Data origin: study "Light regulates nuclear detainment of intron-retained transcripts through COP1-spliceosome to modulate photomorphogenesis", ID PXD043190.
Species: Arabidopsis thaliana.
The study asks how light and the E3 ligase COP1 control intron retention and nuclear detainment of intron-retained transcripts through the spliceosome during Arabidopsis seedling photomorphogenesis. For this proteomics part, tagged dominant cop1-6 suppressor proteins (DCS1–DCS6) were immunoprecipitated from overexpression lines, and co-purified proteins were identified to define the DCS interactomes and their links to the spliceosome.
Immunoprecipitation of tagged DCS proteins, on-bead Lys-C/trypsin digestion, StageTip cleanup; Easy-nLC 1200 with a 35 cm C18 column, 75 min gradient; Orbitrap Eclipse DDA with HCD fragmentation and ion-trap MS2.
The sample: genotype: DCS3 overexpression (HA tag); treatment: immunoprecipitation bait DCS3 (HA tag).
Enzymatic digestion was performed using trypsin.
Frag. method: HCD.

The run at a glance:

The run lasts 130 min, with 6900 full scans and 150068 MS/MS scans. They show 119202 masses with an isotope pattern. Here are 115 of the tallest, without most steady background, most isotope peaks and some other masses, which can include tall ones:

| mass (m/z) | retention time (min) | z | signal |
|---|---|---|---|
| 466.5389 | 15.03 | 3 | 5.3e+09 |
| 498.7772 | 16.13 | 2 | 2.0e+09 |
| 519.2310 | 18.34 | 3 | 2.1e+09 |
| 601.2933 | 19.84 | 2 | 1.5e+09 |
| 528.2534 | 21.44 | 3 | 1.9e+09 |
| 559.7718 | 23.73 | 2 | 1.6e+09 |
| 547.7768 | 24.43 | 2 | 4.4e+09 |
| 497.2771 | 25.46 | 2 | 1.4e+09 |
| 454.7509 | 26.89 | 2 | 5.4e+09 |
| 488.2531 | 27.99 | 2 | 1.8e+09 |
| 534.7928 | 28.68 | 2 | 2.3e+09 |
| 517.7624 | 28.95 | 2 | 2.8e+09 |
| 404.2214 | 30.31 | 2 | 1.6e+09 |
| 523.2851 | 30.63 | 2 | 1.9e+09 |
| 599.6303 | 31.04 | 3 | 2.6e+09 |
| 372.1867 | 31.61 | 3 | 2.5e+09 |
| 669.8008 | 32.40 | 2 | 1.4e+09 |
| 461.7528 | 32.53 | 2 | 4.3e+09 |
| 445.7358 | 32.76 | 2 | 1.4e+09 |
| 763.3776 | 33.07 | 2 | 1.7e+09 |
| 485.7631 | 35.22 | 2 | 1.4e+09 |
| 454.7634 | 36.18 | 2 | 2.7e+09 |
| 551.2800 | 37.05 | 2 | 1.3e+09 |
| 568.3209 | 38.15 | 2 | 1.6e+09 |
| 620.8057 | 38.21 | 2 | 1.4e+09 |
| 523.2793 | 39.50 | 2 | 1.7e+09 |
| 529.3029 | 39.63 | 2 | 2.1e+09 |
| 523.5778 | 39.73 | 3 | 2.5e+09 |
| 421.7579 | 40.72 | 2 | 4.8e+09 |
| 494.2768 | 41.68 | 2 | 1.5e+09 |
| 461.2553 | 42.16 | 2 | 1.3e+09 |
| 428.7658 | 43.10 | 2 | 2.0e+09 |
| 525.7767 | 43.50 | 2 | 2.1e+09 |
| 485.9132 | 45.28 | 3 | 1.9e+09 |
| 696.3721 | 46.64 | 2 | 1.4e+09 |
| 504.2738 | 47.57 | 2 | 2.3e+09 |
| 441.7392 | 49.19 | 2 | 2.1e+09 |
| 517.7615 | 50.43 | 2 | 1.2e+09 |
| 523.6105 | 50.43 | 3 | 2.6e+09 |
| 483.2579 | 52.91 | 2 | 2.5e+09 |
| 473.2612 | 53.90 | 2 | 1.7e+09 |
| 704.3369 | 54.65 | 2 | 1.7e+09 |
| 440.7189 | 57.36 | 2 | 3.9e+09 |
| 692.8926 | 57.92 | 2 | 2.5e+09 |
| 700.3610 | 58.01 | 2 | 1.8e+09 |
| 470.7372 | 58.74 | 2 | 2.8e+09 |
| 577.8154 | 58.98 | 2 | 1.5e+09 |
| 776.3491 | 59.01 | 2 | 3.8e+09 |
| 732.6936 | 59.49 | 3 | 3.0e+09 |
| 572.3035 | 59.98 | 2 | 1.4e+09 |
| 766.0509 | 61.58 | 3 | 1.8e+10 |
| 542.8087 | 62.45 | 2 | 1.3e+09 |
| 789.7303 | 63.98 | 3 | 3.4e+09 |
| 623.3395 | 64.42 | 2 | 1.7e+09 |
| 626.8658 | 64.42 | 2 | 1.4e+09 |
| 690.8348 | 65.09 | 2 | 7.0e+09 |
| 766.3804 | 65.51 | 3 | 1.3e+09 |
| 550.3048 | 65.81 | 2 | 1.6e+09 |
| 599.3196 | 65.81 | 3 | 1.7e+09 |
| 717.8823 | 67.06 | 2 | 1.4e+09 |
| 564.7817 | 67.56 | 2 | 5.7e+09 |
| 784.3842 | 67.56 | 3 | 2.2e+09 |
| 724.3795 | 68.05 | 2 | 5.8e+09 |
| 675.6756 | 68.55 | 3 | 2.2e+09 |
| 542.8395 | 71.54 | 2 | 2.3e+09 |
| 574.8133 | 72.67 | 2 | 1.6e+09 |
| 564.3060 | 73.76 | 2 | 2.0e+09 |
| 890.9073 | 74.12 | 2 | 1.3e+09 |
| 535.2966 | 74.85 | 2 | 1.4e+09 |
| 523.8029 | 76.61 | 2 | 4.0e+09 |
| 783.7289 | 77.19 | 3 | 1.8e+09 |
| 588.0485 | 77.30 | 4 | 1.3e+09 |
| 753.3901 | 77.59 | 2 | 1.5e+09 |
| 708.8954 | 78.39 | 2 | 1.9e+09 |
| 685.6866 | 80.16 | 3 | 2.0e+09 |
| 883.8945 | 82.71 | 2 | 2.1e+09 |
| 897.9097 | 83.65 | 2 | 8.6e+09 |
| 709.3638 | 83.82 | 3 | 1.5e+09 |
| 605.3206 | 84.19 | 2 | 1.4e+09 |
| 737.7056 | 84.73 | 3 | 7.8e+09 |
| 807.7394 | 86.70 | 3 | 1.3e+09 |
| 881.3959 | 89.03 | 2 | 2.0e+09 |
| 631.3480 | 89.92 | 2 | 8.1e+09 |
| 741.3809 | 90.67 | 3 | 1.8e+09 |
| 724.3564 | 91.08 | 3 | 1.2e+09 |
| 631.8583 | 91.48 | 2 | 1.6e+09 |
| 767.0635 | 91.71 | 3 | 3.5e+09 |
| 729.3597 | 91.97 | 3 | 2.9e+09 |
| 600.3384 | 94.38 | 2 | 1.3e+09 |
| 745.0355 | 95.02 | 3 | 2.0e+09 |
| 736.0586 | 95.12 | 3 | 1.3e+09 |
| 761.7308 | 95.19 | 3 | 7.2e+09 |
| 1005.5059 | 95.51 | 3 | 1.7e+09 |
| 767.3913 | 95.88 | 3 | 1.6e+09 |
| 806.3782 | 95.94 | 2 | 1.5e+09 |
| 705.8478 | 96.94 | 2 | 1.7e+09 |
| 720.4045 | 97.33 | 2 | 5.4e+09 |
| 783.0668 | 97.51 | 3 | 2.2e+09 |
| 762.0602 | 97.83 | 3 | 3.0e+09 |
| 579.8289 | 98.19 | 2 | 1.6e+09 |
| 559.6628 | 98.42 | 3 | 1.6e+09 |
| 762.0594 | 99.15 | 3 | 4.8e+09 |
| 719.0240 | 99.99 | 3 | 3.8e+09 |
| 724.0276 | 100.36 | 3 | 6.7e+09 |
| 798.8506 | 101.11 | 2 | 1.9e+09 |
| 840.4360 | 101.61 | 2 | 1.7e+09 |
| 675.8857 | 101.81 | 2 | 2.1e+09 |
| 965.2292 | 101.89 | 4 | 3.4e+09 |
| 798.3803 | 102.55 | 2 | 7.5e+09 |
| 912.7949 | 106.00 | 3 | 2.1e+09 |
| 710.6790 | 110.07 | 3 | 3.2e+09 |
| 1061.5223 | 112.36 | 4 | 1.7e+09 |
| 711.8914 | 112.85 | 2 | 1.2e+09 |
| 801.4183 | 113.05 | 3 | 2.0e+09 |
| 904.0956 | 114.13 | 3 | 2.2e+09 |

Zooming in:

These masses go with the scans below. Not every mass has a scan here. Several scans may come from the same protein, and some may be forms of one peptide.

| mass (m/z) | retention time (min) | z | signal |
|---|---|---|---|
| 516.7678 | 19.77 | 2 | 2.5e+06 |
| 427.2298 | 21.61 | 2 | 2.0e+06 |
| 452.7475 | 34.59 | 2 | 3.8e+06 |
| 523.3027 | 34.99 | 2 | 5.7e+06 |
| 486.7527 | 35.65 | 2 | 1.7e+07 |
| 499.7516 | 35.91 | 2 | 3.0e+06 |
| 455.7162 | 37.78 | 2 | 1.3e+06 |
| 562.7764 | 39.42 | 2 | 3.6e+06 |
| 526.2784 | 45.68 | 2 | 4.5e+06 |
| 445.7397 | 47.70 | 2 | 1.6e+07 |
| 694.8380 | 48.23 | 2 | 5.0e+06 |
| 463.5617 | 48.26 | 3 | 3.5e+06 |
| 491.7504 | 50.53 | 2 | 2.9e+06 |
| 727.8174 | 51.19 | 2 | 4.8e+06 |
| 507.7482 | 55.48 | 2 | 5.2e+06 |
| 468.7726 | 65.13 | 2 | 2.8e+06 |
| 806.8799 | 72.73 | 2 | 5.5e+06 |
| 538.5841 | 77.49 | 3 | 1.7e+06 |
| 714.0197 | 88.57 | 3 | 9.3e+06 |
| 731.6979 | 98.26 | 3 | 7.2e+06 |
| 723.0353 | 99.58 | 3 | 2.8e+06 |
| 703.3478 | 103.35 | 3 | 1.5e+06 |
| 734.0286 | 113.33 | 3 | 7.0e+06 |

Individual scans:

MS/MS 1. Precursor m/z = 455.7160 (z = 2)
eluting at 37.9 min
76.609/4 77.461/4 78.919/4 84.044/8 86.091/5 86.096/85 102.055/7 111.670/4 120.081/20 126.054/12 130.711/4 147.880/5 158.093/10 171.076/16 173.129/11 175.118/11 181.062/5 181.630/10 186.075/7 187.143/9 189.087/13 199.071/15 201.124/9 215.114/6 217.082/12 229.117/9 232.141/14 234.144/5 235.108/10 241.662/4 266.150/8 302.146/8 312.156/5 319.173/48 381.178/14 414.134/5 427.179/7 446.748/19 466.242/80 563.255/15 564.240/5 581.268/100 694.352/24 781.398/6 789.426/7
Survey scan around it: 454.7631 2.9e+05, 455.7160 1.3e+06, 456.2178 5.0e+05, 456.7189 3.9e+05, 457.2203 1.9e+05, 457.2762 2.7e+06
Fragment annotation:
mz,ion
84.044,E-H2O immonium
86.096,L/I immonium
102.055,a1
120.081,F immonium
158.093,y1-NH3
173.129,int(SL-CO)
175.118,y1
189.087,a2
199.071,b2-H2O
201.124,int(SL)
215.114,y2-NH3
217.082,b2
229.117,int(LD)
232.141,y2
235.108,int(FS)
302.146,y3-NH3
312.156,b3-H2O
319.173,y3
427.179,b4-H2O
466.242,y4
563.255,y5-H2O
564.240,y5-NH3
581.268,y5
694.352,y6
Best candidate: ESLDFSGR (99%)
Source protein: ABC transporter G family member 34 (ABCG34, Q7PC87)

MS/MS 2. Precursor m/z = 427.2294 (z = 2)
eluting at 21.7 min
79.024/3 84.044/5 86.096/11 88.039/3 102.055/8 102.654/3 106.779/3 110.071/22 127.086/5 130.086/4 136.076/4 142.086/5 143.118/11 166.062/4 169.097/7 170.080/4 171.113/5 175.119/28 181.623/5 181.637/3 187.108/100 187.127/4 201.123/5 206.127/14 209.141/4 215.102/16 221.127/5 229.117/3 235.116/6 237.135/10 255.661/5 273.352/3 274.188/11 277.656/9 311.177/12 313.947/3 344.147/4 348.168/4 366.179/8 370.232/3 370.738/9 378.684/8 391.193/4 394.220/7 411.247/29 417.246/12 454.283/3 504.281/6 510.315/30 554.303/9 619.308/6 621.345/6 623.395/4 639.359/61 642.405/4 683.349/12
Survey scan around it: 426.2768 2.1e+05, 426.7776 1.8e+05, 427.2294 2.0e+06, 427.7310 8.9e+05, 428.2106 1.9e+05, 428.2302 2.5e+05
Fragment annotation:
mz,ion
84.044,E-H2O immonium
88.039,a1
102.055,E immonium
110.071,H immonium
175.119,y1
187.108,a2
201.123,int(VE-CO)
209.141,int(VH-CO)
215.102,b2
229.117,int(VE)
237.135,int(VH)
255.661,y4++
274.188,y2
311.177,y5-H2O++
344.147,b3
348.168,int(EVH-H2O)
366.179,int(EVH)
394.220,y3-NH3
411.247,y3
510.315,y4
621.345,y5-H2O
639.359,y5
Best candidate: DVEVHVR (99%)
Source protein: Nuclear transport factor 2 (NTF2) family protein (At3g09250, F4IZV9)

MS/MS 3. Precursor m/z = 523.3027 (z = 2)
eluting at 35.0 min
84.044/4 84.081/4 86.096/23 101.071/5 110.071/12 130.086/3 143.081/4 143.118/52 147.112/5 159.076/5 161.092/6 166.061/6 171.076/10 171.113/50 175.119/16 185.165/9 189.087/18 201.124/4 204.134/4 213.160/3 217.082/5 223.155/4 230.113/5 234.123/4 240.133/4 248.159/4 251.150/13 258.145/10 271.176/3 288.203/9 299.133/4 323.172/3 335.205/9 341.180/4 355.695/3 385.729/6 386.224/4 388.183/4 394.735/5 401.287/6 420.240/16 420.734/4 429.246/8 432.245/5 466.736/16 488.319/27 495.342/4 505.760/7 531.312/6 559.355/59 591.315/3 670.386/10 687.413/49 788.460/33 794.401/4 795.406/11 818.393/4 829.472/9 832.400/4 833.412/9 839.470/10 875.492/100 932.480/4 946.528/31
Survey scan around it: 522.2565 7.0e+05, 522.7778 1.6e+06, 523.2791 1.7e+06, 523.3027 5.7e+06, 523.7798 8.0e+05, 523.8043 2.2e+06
Fragment annotation:
mz,ion
84.044,Q-NH3 immonium
86.096,L/I immonium
101.071,Q immonium
143.118,a2
159.076,int(AS)
161.092,int(ST-CO)
171.076,int(ST-H2O)
171.113,b2
175.119,y1
189.087,int(ST)
201.124,int(SL)
230.113,int(TQ)
240.133,b3-H2O
258.145,b3
271.176,y2-NH3
288.203,y2
335.205,y6-H2O++
341.180,b4-H2O
385.729,y7-H2O++
386.224,y7-NH3++
388.183,int(ASTQ)
394.735,y7++
401.287,y3
429.246,y8-H2O++
488.319,y4
559.355,y5
670.386,y6-NH3
687.413,y6
788.460,y7
875.492,y8
946.528,y9
Best candidate: VASTQASLLR (99%)
Source protein: Protein ILITYHIA (ILA, F4I893)

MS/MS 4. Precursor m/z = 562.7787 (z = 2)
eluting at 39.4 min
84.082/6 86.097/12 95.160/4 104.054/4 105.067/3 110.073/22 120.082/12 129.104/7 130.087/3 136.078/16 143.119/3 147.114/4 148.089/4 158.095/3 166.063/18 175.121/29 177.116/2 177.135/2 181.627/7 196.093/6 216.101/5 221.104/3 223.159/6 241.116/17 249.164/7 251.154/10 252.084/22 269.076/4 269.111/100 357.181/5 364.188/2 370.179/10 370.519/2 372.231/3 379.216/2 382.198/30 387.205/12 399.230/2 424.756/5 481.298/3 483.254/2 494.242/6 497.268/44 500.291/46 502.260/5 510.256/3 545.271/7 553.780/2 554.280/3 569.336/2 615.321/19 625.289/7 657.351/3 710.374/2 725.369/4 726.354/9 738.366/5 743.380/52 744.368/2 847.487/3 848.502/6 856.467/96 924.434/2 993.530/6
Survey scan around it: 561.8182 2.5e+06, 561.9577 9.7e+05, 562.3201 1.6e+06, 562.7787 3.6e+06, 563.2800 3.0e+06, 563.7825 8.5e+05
Fragment annotation:
mz,ion
86.097,L/I immonium
104.054,M immonium
110.073,H immonium
158.095,y1-NH3
175.121,y1
223.159,int(HL-CO)
241.116,a2
251.154,int(HL)
269.111,b2
357.181,int(LQD)
364.188,b3-H2O
370.179,y3-NH3
379.216,int(HLQ)
382.198,b3
387.205,y3
494.242,int(HLQD)
497.268,y8++
500.291,y4
510.256,b4
553.780,p-H2O++
554.280,p-NH3++
615.321,y5
625.289,b5
710.374,a6
725.369,y6-H2O
726.354,y6-NH3
738.366,b6
743.380,y6
856.467,y7
993.530,y8
Best candidate: MHLQDLPDR (99%)
Source protein: Protein ILITYHIA (ILA, F4I893)

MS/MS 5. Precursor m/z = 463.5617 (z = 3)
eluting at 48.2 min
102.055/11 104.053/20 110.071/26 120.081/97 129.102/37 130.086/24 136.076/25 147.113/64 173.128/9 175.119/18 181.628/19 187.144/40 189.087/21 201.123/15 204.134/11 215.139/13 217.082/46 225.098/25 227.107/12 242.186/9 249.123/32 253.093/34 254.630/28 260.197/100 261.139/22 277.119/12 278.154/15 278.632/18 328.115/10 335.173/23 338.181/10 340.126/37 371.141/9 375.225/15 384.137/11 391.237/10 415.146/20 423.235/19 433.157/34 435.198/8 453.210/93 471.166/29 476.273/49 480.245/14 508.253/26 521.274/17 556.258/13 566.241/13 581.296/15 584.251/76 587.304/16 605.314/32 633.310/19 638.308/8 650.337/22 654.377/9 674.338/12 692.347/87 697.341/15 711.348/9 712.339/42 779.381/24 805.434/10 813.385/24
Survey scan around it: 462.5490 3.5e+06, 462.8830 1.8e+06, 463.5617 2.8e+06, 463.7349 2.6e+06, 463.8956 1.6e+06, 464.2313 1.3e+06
Fragment annotation:
mz,ion
102.055,E immonium
104.053,M immonium
110.071,H immonium
129.102,y1-H2O
130.086,y1-NH3
147.113,y1
173.128,a2
189.087,int(SE-CO)
201.123,b2
217.082,int(SE)
225.098,int(SH)
227.107,b4++
242.186,y2-H2O
253.093,int(HD)
260.197,y2
338.181,b3
340.126,int(SHD)
375.225,y3
384.137,int(HDM)
433.157,int(SETD)
435.198,b4-H2O
453.210,b4
471.166,int(SHDM)
476.273,y4
556.258,a5
566.241,b5-H2O
584.251,b5
587.304,y5-H2O
605.314,y5
638.308,y11++
674.338,y6-H2O
692.347,y6
697.341,b6
805.434,y7
Best candidate: LSHDMLSETDIK (99%)
Source protein: Protein ILITYHIA (ILA, F4I893)
Probably co-isolated: LTMTFEGK, charge 2, m/z 463.74; its peaks: y2 204.134, b2 215.139, y4 480.245, y5 581.296, y6 712.339, y7 813.385

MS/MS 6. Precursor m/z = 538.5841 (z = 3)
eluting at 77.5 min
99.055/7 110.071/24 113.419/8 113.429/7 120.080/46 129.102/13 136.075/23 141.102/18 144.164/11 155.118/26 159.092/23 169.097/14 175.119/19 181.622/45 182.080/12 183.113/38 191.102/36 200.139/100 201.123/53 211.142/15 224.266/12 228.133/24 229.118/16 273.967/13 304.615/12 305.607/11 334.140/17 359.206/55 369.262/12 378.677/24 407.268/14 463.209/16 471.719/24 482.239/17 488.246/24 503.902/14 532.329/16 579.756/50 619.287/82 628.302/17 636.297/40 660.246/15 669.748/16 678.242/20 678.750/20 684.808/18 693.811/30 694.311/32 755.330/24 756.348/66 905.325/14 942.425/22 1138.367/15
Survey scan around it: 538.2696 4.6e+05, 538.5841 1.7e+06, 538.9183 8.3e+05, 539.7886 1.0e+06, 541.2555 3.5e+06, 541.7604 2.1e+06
Fragment annotation:
mz,ion
110.071,H immonium
159.092,W immonium
175.119,y1
183.113,int(LS-H2O)
200.139,a2
201.123,int(LS)
228.133,b2
229.118,int(LD)
359.206,y3
378.677,y6++
463.209,y7-NH3++
471.719,y7++
488.246,y4
579.756,y9++
619.287,y5
636.297,y10++
684.808,y11-H2O++
693.811,y11++
694.311,y11++ 13C
756.348,y6
942.425,y7
Best candidate: NLDLSEWHMEPSR (99%)
Source protein: 3-ketoacyl-CoA synthase 20 (KCS20, Q9FG87) (or a close relative)

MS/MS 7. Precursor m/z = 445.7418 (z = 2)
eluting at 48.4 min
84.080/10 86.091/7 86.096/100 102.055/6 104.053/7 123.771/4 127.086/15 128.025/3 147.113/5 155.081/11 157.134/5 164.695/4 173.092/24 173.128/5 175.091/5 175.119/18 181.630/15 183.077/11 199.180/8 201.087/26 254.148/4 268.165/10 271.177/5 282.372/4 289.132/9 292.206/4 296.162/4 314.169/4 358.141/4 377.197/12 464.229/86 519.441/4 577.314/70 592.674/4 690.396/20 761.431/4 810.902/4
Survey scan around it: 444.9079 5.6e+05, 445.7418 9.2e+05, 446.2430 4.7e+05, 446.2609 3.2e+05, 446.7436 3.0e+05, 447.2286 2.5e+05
Fragment annotation:
mz,ion
86.096,L/I immonium
102.055,a1
104.053,M immonium
173.092,a2
175.119,y1
183.077,b2-H2O
201.087,b2
289.132,y2-NH3
296.162,b3-H2O
314.169,b3
377.197,y3
464.229,y4
577.314,y5
690.396,y6
761.431,y7
Best candidate: EAILSAMR (99%)
Source protein: Protein ILITYHIA (ILA, F4I893)

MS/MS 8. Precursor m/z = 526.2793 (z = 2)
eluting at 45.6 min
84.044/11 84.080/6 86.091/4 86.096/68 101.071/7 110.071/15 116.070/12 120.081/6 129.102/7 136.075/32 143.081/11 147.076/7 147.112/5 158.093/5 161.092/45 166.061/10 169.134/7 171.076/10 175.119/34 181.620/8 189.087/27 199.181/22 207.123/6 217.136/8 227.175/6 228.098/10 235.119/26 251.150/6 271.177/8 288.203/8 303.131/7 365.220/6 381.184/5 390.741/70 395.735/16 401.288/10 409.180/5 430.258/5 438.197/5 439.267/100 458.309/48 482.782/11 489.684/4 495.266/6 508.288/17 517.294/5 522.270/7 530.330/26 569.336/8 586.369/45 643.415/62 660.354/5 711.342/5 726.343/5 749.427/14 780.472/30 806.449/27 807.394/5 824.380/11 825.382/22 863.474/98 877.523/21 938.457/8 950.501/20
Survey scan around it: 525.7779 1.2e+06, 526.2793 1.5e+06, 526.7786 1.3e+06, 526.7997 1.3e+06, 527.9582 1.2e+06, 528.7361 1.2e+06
Fragment annotation:
mz,ion
84.044,Q-NH3 immonium
86.096,L/I immonium
101.071,Q immonium
136.075,Y immonium
158.093,y1-NH3
161.092,a2
171.076,b2-H2O
175.119,y1
189.087,b2
199.181,int(LL-CO)
227.175,int(LL)
228.098,b3-H2O
271.177,y2-NH3
288.203,y2
303.131,b4
401.288,y3
458.309,y4
569.336,y5-NH3
586.369,y5
749.427,y6
806.449,y7
863.474,y8
950.501,y9
Best candidate: TSGGYQGLLR (99%)
Source protein: Protein SPIRRIG (SPI, F4HZB2)

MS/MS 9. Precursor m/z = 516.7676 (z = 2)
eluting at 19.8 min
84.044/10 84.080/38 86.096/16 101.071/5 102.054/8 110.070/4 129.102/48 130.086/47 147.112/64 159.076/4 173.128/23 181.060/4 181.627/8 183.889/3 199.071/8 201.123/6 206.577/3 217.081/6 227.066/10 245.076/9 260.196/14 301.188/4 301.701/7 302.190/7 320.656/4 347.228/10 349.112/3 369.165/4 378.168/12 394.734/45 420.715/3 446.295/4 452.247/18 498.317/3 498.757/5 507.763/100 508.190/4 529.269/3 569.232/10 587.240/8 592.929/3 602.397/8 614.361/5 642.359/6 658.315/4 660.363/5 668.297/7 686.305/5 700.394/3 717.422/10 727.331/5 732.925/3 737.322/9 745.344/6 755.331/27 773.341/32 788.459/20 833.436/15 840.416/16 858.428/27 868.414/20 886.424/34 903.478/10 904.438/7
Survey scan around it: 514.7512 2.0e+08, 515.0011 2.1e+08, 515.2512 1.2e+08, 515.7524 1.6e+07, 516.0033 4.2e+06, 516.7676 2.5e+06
Fragment annotation:
mz,ion
84.044,E-H2O immonium
84.080,K-NH3 immonium
86.096,L/I immonium
102.054,a1
129.102,y1-H2O
130.086,y1-NH3
147.112,y1
173.128,int(SL-CO)
201.123,int(SL)
217.081,a2
227.066,b2-H2O
245.076,b2
260.196,y2
301.701,y5++
347.228,y3
378.168,b7-H2O++
394.734,y7++
446.295,y4
452.247,y8++
507.763,p-H2O++
569.232,b5-H2O
587.240,b5
602.397,y5
658.315,a6
668.297,b6-H2O
686.305,b6
700.394,y6-NH3
717.422,y6
745.344,a7
755.331,b7-H2O
773.341,b7
788.459,y7
858.428,a8
868.414,b8-H2O
886.424,b8
903.478,y8
Best candidate: EDADRVSLK (99%)
Source protein: Small ribosomal subunit protein bS16cy (RPS16-1, O65686)

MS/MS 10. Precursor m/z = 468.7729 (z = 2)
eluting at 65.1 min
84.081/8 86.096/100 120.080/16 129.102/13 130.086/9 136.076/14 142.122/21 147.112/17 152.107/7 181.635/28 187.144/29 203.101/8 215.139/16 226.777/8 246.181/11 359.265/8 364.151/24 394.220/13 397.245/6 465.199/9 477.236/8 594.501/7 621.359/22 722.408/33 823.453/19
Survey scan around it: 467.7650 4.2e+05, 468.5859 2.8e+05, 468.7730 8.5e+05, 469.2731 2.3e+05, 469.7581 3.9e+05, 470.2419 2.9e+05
Fragment annotation:
mz,ion
84.081,K-NH3 immonium
86.096,L/I immonium
120.080,F immonium
129.102,y1-H2O
130.086,y1-NH3
147.112,y1
187.144,a2
203.101,int(TT)
215.139,b2
246.181,y2
359.265,y3
364.151,int(TFD)
465.199,int(TTFD)
477.236,int(TFDI)
621.359,y5
722.408,y6
823.453,y7
Best candidate: LTTFDIVK (95%)
Source protein: Thylakoid ADP,ATP carrier protein, chloroplastic (TAAC, Q9M024)

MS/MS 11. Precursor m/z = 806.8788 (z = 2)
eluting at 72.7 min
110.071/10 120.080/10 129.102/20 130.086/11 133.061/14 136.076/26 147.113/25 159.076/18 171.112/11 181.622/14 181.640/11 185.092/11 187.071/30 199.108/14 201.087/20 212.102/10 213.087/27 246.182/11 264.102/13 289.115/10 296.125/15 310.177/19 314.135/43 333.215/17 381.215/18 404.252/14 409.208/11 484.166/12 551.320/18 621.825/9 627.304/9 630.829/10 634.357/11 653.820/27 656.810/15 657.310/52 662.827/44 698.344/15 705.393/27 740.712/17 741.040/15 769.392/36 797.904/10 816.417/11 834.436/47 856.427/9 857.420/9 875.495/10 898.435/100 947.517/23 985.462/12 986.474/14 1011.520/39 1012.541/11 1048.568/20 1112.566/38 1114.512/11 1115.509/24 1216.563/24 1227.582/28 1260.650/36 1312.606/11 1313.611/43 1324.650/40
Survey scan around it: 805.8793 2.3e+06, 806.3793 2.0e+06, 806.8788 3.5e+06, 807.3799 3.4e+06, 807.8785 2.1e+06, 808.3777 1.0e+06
Fragment annotation:
mz,ion
120.080,F immonium
129.102,y1-H2O
130.086,y1-NH3
147.113,y1
246.182,y2
289.115,b3
296.125,int(PDT-H2O)
314.135,int(PDT)
333.215,y3
404.252,y4
484.166,b5-NH3
551.320,y5
627.304,int(PDTIEA)
630.829,y12-CH4SO++
634.357,y6-CH4SO
653.820,y12-H2O++
662.827,y12++
705.393,y7-CH4SO
769.392,y7
834.436,y8-CH4SO
898.435,y8
947.517,y9-CH4SO
1011.520,y9
1048.568,y10-CH4SO
1112.566,y10
1227.582,y11
1260.650,y12-CH4SO
1324.650,y12
Best candidate: SSNPDTIEAM[+15.9949]FASVK (99%)
Source protein: Protein ILITYHIA (ILA, F4I893)

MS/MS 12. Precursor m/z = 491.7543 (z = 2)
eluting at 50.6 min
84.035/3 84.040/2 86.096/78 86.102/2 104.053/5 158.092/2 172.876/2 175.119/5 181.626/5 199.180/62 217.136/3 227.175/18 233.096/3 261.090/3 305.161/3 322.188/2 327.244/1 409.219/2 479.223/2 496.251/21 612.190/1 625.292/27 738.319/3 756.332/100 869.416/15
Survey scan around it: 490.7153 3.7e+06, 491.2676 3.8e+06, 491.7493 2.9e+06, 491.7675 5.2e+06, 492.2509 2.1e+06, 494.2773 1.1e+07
Fragment annotation:
mz,ion
86.096,L/I immonium
104.053,M immonium
158.092,y1-NH3
175.119,y1
199.180,a2
227.175,b2
233.096,int(ME-CO)
261.090,int(ME)
305.161,y2-NH3
322.188,y2
409.219,y3
479.223,y4-NH3
496.251,y4
625.292,y5
738.319,y6-H2O
756.332,y6
869.416,y7
Best candidate: IIMESSFR (99%)
Source protein: Protein ILITYHIA (ILA, F4I893)

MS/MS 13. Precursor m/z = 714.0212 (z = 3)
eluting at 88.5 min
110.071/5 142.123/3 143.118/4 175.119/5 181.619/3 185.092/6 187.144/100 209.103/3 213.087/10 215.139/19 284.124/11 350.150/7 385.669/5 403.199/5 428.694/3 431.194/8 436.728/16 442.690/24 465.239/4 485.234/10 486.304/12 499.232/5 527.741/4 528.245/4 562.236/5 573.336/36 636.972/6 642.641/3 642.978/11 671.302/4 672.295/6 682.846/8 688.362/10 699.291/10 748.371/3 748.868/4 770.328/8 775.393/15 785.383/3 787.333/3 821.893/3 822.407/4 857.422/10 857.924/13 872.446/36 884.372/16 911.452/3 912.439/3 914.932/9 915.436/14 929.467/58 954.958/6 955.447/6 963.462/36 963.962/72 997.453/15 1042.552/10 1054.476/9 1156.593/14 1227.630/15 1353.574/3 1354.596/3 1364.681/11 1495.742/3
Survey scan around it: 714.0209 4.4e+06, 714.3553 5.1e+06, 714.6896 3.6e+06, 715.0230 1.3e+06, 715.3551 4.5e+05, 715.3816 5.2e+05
Fragment annotation: none
Best candidate: unknown

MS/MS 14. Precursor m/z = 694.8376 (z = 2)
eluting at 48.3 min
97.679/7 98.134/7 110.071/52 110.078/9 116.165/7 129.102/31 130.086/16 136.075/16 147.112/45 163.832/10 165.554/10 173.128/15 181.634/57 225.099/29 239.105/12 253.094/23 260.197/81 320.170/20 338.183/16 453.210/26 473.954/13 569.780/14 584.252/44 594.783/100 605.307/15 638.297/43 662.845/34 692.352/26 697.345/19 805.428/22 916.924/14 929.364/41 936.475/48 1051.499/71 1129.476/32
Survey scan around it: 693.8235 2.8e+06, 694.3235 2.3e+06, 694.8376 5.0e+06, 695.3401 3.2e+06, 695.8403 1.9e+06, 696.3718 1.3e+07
The same neutral mass as scan 5, at another charge and at about the same time. The peaks in common include scan 5's b5, b6, y1, y2, y5, y6, y7 and y11++.
Fragment annotation:
mz,ion
110.071,H immonium
129.102,y1-H2O
130.086,y1-NH3
147.112,y1
173.128,a2
225.099,int(SH)
253.094,int(HD)
260.197,y2
320.170,b3-H2O
338.183,b3
453.210,b4
584.252,b5
594.783,y10++
605.307,y5
638.297,y11++
692.352,y6
697.345,b6
805.428,y7
936.475,y8
1051.499,y9
1129.476,b10
Best candidate: LSHDMLSETDIK (99%)
Source protein: Protein ILITYHIA (ILA, F4I893)

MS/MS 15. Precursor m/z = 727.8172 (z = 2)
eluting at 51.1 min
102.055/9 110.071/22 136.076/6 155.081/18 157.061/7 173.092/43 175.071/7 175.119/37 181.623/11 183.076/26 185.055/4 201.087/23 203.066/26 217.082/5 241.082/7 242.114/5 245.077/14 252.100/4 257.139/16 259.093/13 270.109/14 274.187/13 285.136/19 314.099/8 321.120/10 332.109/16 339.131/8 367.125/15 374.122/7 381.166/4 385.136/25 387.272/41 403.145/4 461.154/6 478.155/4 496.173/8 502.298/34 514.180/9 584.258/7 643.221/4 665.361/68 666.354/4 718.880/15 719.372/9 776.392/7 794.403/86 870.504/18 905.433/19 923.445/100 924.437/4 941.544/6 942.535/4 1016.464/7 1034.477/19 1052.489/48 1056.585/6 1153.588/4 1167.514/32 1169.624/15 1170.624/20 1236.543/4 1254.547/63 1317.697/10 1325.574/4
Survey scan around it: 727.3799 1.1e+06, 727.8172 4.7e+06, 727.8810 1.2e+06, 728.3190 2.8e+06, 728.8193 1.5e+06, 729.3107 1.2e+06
Fragment annotation:
mz,ion
102.055,a1
136.076,Y immonium
173.092,a2
175.071,int(SD-CO)
175.119,y1
183.076,b2-H2O
185.055,int(SD-H2O)
201.087,b2
203.066,int(SD)
217.082,int(DE-CO)
241.082,int(EE-H2O)
245.077,int(DE)
259.093,int(EE)
270.109,b3-H2O
274.187,y2
314.099,int(SDE-H2O)
332.109,int(SDE)
374.122,int(DEE)
385.136,b4-H2O
387.272,y3
403.145,b4
461.154,int(SDEE)
502.298,y4
514.180,b5-H2O
584.258,y9++
643.221,b6-H2O
665.361,y5
776.392,y6-H2O
794.403,y6
905.433,y7-H2O
923.445,y7
1034.477,y8-H2O
1052.489,y8
1167.514,y9
1236.543,y10-H2O
1254.547,y10
1325.574,y11
Best candidate: EASDEEEYDLVR (99%)
Source protein: Protein ILITYHIA (ILA, F4I893)

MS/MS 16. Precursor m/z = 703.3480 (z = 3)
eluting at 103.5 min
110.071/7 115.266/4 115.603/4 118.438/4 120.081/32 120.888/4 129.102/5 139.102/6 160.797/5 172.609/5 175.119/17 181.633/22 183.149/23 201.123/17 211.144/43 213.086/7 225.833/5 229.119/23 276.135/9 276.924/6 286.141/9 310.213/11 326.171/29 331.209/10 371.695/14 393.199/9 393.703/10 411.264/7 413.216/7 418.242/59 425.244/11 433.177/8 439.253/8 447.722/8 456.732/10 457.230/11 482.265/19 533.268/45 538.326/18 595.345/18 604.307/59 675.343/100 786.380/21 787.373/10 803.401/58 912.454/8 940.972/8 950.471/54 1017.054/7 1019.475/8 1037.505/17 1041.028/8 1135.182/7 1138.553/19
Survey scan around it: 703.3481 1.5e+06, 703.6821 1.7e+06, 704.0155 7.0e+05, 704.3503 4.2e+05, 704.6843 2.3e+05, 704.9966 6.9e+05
Fragment annotation:
mz,ion
120.081,F immonium
175.119,y1
183.149,int(PL-CO)
201.123,a2
211.144,int(PL)
213.086,int(DP)
229.119,b2
276.135,int(FQ)
286.141,int(GDL)
310.213,int(PLV)
326.171,b3
331.209,y3
393.199,y8-H2O++
411.264,a4
418.242,y4
433.177,int(GDLM[+15.9949])
439.253,b4
482.265,int(PLVGD)
533.268,y5
538.326,b5
595.345,b6
604.307,y6
675.343,y7
786.380,y8-NH3
803.401,y8
950.471,y9
1037.505,y10
1138.553,y11
Best candidate: IDPLVGDLM[+15.9949]TSFQAADSGVR (99%)
Source protein: Protein ILITYHIA (ILA, F4I893)

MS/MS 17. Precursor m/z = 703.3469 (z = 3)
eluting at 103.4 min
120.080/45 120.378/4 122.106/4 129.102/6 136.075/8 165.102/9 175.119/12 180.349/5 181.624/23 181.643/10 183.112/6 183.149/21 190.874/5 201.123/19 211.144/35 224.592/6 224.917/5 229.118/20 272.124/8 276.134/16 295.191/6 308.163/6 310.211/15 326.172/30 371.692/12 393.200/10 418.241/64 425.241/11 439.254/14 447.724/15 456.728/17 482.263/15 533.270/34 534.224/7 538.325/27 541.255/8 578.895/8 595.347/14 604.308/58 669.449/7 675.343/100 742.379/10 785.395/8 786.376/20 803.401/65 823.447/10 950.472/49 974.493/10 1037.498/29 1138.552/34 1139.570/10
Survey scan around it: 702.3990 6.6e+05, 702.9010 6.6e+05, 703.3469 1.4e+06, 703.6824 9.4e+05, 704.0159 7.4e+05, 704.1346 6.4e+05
Same precursor as scan 16 and at about the same time. The peaks in common include that scan's y4, y5, y6, y7, y8, y9, y10 and y11.
Fragment annotation:
mz,ion
120.080,F immonium
175.119,y1
183.149,int(PL-CO)
201.123,a2
211.144,int(PL)
229.118,b2
272.124,int(VGD)
276.134,int(FQ)
308.163,b3-H2O
310.211,int(PLV)
326.172,b3
393.200,y8-H2O++
418.241,y4
425.241,int(DPLV)
439.254,b4
482.263,int(PLVGD)
533.270,y5
538.325,b5
595.347,b6
604.308,y6
675.343,y7
785.395,y8-H2O
786.376,y8-NH3
803.401,y8
823.447,b8
950.472,y9
1037.498,y10
1138.552,y11
Best candidate: IDPLVGDLM[+15.9949]TSFQAADSGVR (99%)
Source protein: Protein ILITYHIA (ILA, F4I893)

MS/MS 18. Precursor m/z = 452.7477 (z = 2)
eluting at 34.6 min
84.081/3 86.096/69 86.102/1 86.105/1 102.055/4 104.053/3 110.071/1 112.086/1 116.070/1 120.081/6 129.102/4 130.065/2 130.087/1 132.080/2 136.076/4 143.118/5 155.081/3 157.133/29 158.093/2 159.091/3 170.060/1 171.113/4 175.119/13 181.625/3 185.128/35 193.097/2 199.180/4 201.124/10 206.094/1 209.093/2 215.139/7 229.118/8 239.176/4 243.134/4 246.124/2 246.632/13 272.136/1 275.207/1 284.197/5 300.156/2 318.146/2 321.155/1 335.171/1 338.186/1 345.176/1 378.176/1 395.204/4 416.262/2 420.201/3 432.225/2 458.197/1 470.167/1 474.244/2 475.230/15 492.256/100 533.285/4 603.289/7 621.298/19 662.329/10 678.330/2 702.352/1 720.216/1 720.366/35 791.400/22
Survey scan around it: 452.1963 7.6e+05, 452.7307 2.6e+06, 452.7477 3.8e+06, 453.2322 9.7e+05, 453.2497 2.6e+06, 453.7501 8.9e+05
Fragment annotation:
mz,ion
86.096,L/I immonium
102.055,E immonium
112.086,R-NH3 immonium
136.076,Y immonium
143.118,int(AV-CO)
155.081,int(PG)
157.133,a2
158.093,y1-NH3
171.113,int(AV)
175.119,y1
185.128,b2
201.124,int(VE-CO)
229.118,int(VE)
246.632,y4++
284.197,b3
300.156,int(AVE)
318.146,int(PGY)
321.155,y2-NH3
338.186,y2
378.176,y3-NH3
395.204,y3
474.244,y4-H2O
475.230,y4-NH3
492.256,y4
603.289,y5-H2O
621.298,y5
702.352,y6-H2O
720.366,y6
791.400,y7
Best candidate: LAVEPGYR (99%)
Source protein: Thylakoid ADP,ATP carrier protein, chloroplastic (TAAC, Q9M024) (or a close relative)

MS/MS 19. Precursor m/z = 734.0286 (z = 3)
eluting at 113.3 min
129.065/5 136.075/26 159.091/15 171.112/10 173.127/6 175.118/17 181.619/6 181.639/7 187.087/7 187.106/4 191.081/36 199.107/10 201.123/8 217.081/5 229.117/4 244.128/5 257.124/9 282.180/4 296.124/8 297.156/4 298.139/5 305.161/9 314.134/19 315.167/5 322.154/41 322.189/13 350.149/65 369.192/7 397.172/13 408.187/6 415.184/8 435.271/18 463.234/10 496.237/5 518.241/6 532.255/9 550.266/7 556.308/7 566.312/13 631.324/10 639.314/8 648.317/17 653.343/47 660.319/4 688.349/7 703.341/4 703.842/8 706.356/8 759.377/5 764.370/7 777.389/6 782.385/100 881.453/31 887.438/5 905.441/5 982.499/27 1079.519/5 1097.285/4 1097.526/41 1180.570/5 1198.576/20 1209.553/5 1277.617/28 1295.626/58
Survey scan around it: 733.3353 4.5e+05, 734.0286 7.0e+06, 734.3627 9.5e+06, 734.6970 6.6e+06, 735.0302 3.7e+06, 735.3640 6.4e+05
Fragment annotation:
mz,ion
129.065,int(GA)
136.075,Y immonium
159.091,W immonium
171.112,int(PT-CO)
173.127,int(LS-CO)
175.118,y1
187.106,int(SV)
199.107,int(PT)
201.123,int(LS)
217.081,int(TD)
229.117,int(VE)
244.128,int(SVG)
257.124,int(GAQ)
296.124,int(PTD-H2O)
297.156,int(AQP)
305.161,y2-NH3
314.134,int(PTD)
315.167,int(SVGA)
322.154,a2
322.189,y2
350.149,b2
415.184,int(PTDT)
435.271,y3
463.234,b3
532.255,b4-H2O
550.266,b4
566.312,y4
631.324,b5-H2O
639.314,y11-H2O++
648.317,y11++
653.343,y5
688.349,b6-H2O
703.341,y12-H2O++
706.356,b6
759.377,b7-H2O
764.370,y6-H2O
777.389,b7
782.385,y6
881.453,y7
887.438,b8-H2O
982.499,y8
1079.519,y9-H2O
1097.526,y9
1180.570,y10-H2O
1198.576,y10
1277.617,y11-H2O
1295.626,y11
Best candidate: YWLSVGAQPTDTVESMLFR (99%)
Source protein: Small ribosomal subunit protein bS16cy (RPS16-1, O65686)

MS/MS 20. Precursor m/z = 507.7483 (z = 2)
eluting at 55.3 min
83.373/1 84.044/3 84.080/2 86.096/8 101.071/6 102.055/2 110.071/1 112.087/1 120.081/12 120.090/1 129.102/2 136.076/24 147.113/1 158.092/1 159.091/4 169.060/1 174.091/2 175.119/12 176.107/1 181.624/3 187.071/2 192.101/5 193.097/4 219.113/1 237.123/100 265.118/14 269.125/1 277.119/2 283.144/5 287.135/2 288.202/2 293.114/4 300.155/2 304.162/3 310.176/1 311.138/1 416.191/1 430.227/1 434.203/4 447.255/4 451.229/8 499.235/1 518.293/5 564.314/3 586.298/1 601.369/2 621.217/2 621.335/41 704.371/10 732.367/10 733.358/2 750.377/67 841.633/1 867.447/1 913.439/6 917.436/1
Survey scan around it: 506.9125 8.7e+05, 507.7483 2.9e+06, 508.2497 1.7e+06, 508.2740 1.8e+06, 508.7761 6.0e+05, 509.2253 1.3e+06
Fragment annotation:
mz,ion
84.044,E-H2O immonium
86.096,L/I immonium
102.055,E immonium
112.087,R-NH3 immonium
120.081,F immonium
136.076,Y immonium
158.092,y1-NH3
169.060,int(EG-H2O)
175.119,y1
187.071,int(EG)
237.123,a2
265.118,b2
277.119,int(FE)
287.135,y2-NH3
293.114,int(YE)
300.155,int(EGL)
304.162,y2
434.203,y3-NH3
451.229,y3
499.235,p-NH3++
564.314,y4
621.335,y5
732.367,y6-H2O
733.358,y6-NH3
750.377,y6
913.439,y7
Best candidate: TYEGLFER (99%)
Source protein: Protein ILITYHIA (ILA, F4I893)

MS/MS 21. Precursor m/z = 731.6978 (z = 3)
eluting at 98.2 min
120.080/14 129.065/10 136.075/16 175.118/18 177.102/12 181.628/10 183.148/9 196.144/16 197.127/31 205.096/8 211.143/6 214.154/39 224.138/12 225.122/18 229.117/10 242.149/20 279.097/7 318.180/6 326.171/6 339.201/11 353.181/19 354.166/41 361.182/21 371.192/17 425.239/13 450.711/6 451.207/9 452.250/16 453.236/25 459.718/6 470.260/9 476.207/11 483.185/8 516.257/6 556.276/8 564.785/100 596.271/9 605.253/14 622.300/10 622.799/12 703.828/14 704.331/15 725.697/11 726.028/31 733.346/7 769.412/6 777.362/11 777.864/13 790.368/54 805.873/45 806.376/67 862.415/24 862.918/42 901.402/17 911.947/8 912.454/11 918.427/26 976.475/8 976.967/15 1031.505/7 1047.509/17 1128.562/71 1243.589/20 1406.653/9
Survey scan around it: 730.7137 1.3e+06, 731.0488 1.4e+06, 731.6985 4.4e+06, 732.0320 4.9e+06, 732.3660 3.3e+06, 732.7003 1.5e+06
Fragment annotation:
mz,ion
120.080,F immonium
136.075,Y immonium
175.118,y1
177.102,int(GF-CO)
183.148,int(PL-CO)
205.096,int(GF)
211.143,int(PL)
214.154,a2
224.138,b2-H2O
225.122,b2-NH3
229.117,int(EV)
242.149,b2
279.097,int(YD)
318.180,int(LGF)
326.171,int(DPL)
339.201,int(PLQ)
353.181,b3-H2O
354.166,b3-NH3
361.182,y3
371.192,b3
450.711,y8-H2O++
451.207,y8-NH3++
452.250,b4-H2O
453.236,b4-NH3
459.718,y8++
470.260,b4
476.207,y4
483.185,int(GFYD)
516.257,y9++
556.276,y10-NH3++
564.785,y10++
605.253,y5
622.300,y11++
622.799,y11++ 13C
703.828,y12++
704.331,y12++ 13C
725.697,p-H2O+++
726.028,p-NH3+++
733.346,y6
777.362,y13++
777.864,y13++ 13C
790.368,y7
805.873,y14++
806.376,y14++ 13C
862.415,y15++
862.918,y15++ 13C
901.402,y8-NH3
911.947,y16++
912.454,y16++ 13C
918.427,y8
976.475,y17++
1031.505,y9
1047.509,b9-H2O
1128.562,y10
1243.589,y11
1406.653,y12
Best candidate: QIEVLGFYDPLQGKEDADR (99%)
Source protein: Small ribosomal subunit protein bS16cy (RPS16-1, O65686)

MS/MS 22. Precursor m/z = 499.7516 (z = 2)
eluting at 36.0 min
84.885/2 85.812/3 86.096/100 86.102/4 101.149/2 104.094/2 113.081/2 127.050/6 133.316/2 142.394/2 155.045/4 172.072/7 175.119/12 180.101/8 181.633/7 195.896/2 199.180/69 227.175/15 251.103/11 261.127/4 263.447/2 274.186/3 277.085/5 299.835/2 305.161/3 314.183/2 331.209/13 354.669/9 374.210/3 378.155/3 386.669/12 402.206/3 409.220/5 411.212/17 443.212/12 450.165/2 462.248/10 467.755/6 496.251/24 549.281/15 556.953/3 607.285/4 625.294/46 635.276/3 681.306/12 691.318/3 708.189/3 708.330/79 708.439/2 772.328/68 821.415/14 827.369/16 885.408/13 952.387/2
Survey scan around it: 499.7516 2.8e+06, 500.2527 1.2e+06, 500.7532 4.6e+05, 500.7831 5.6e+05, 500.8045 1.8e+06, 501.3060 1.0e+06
Compared with scan 12, the neutral mass is about 15.99 Da heavier. Shared peaks include scan 12's b2, y1, y3, y4 and y5. Moved by the same mass: that scan's y6 to 772.328, y7 to 885.408.
Fragment annotation:
mz,ion
86.096,L/I immonium
175.119,y1
199.180,a2
227.175,b2
261.127,int(IM[+15.9949])
277.085,int(M[+15.9949]E)
305.161,y2-NH3
354.669,y6-CH4SO++
374.210,b3
378.155,y6-NH3++
386.669,y6++
409.220,y3
411.212,y7-CH4SO++
443.212,y7++
467.755,p-CH4SO++
496.251,y4
607.285,y5-H2O
625.294,y5
708.330,y6-CH4SO
772.328,y6
821.415,y7-CH4SO
885.408,y7
Best candidate: IIM[+15.9949]ESSFR (99%)
Source protein: Protein ILITYHIA (ILA, F4I893)

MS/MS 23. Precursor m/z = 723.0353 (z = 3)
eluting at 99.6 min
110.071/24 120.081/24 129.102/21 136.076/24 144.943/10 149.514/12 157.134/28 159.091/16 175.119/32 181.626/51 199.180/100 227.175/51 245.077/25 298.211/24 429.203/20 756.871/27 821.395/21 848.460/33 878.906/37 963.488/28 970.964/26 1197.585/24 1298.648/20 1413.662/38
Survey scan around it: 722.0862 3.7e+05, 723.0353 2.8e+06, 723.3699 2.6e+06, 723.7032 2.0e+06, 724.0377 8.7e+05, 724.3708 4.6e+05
Fragment annotation:
mz,ion
120.081,F immonium
129.102,y1-H2O
199.180,a2
227.175,b2
245.077,int(DE)
298.211,b3
756.871,y13++
821.395,y14++
848.460,y7
878.906,y15++
963.488,y8
970.964,y17++
1197.585,y10
1298.648,y11
1413.662,y12
Best candidate: LIAIDEVDTSFDFRPSVDK (99%)
Source protein: Protein ILITYHIA (ILA, F4I893)

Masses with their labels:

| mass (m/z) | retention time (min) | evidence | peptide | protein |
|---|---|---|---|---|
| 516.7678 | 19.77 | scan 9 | EDADRVSLK | RPS16-1 |
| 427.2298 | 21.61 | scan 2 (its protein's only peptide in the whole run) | DVEVHVR | Nuclear transport factor 2 (NTF2) family protein (F4IZV9) (rests on one peptide) |
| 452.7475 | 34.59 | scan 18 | LAVEPGYR | TAAC (or a close relative) |
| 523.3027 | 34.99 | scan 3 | VASTQASLLR | ILA |
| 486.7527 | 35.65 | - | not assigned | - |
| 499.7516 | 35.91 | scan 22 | IIM[+15.9949]ESSFR | ILA |
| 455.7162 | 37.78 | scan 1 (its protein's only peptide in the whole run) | ESLDFSGR | ABCG34 (rests on one peptide) |
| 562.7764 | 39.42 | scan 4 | MHLQDLPDR | ILA |
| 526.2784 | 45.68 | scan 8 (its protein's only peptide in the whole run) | TSGGYQGLLR | SPI (rests on one peptide) |
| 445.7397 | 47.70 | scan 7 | EAILSAMR | ILA |
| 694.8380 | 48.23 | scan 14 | LSHDMLSETDIK | ILA |
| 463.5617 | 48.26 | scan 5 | LSHDMLSETDIK | ILA |
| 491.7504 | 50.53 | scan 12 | IIMESSFR | ILA |
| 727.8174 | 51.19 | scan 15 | EASDEEEYDLVR | ILA |
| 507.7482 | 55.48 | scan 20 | TYEGLFER | ILA |
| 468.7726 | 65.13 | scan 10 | LTTFDIVK | TAAC |
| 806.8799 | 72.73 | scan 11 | SSNPDTIEAM[+15.9949]FASVK | ILA |
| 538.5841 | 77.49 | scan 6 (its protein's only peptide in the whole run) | NLDLSEWHMEPSR | KCS20 (or a close relative) (rests on one peptide) |
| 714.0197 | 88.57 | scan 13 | not assigned | - |
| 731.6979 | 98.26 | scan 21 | QIEVLGFYDPLQGKEDADR | RPS16-1 |
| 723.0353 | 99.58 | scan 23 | LIAIDEVDTSFDFRPSVDK | ILA |
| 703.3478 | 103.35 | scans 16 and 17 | IDPLVGDLM[+15.9949]TSFQAADSGVR | ILA |
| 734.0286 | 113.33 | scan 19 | YWLSVGAQPTDTVESMLFR | RPS16-1 |

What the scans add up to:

- Scans 3, 4, 5, 7, 11, 12, 14, 15, 16, 17, 20, 22 and 23: 10 peptides of Protein ILITYHIA (ILA, F4I893). These scans cover residues 251-268, 436-450, 854-874, 1036-1054, 1058-1065, 1328-1339 and 2415-2442 of its 2696 residues.
- Scans 9, 19 and 21: 3 peptides of Small ribosomal subunit protein bS16cy (RPS16-1, O65686). These scans cover residues 33-55 and 61-79 of its 113 residues.
- Scans 10 and 18: 2 peptides of Thylakoid ADP,ATP carrier protein, chloroplastic (TAAC, Q9M024). These scans cover residues 243-250 and 378-385 of its 415 residues. 1 of the peptides could also come from a close relative.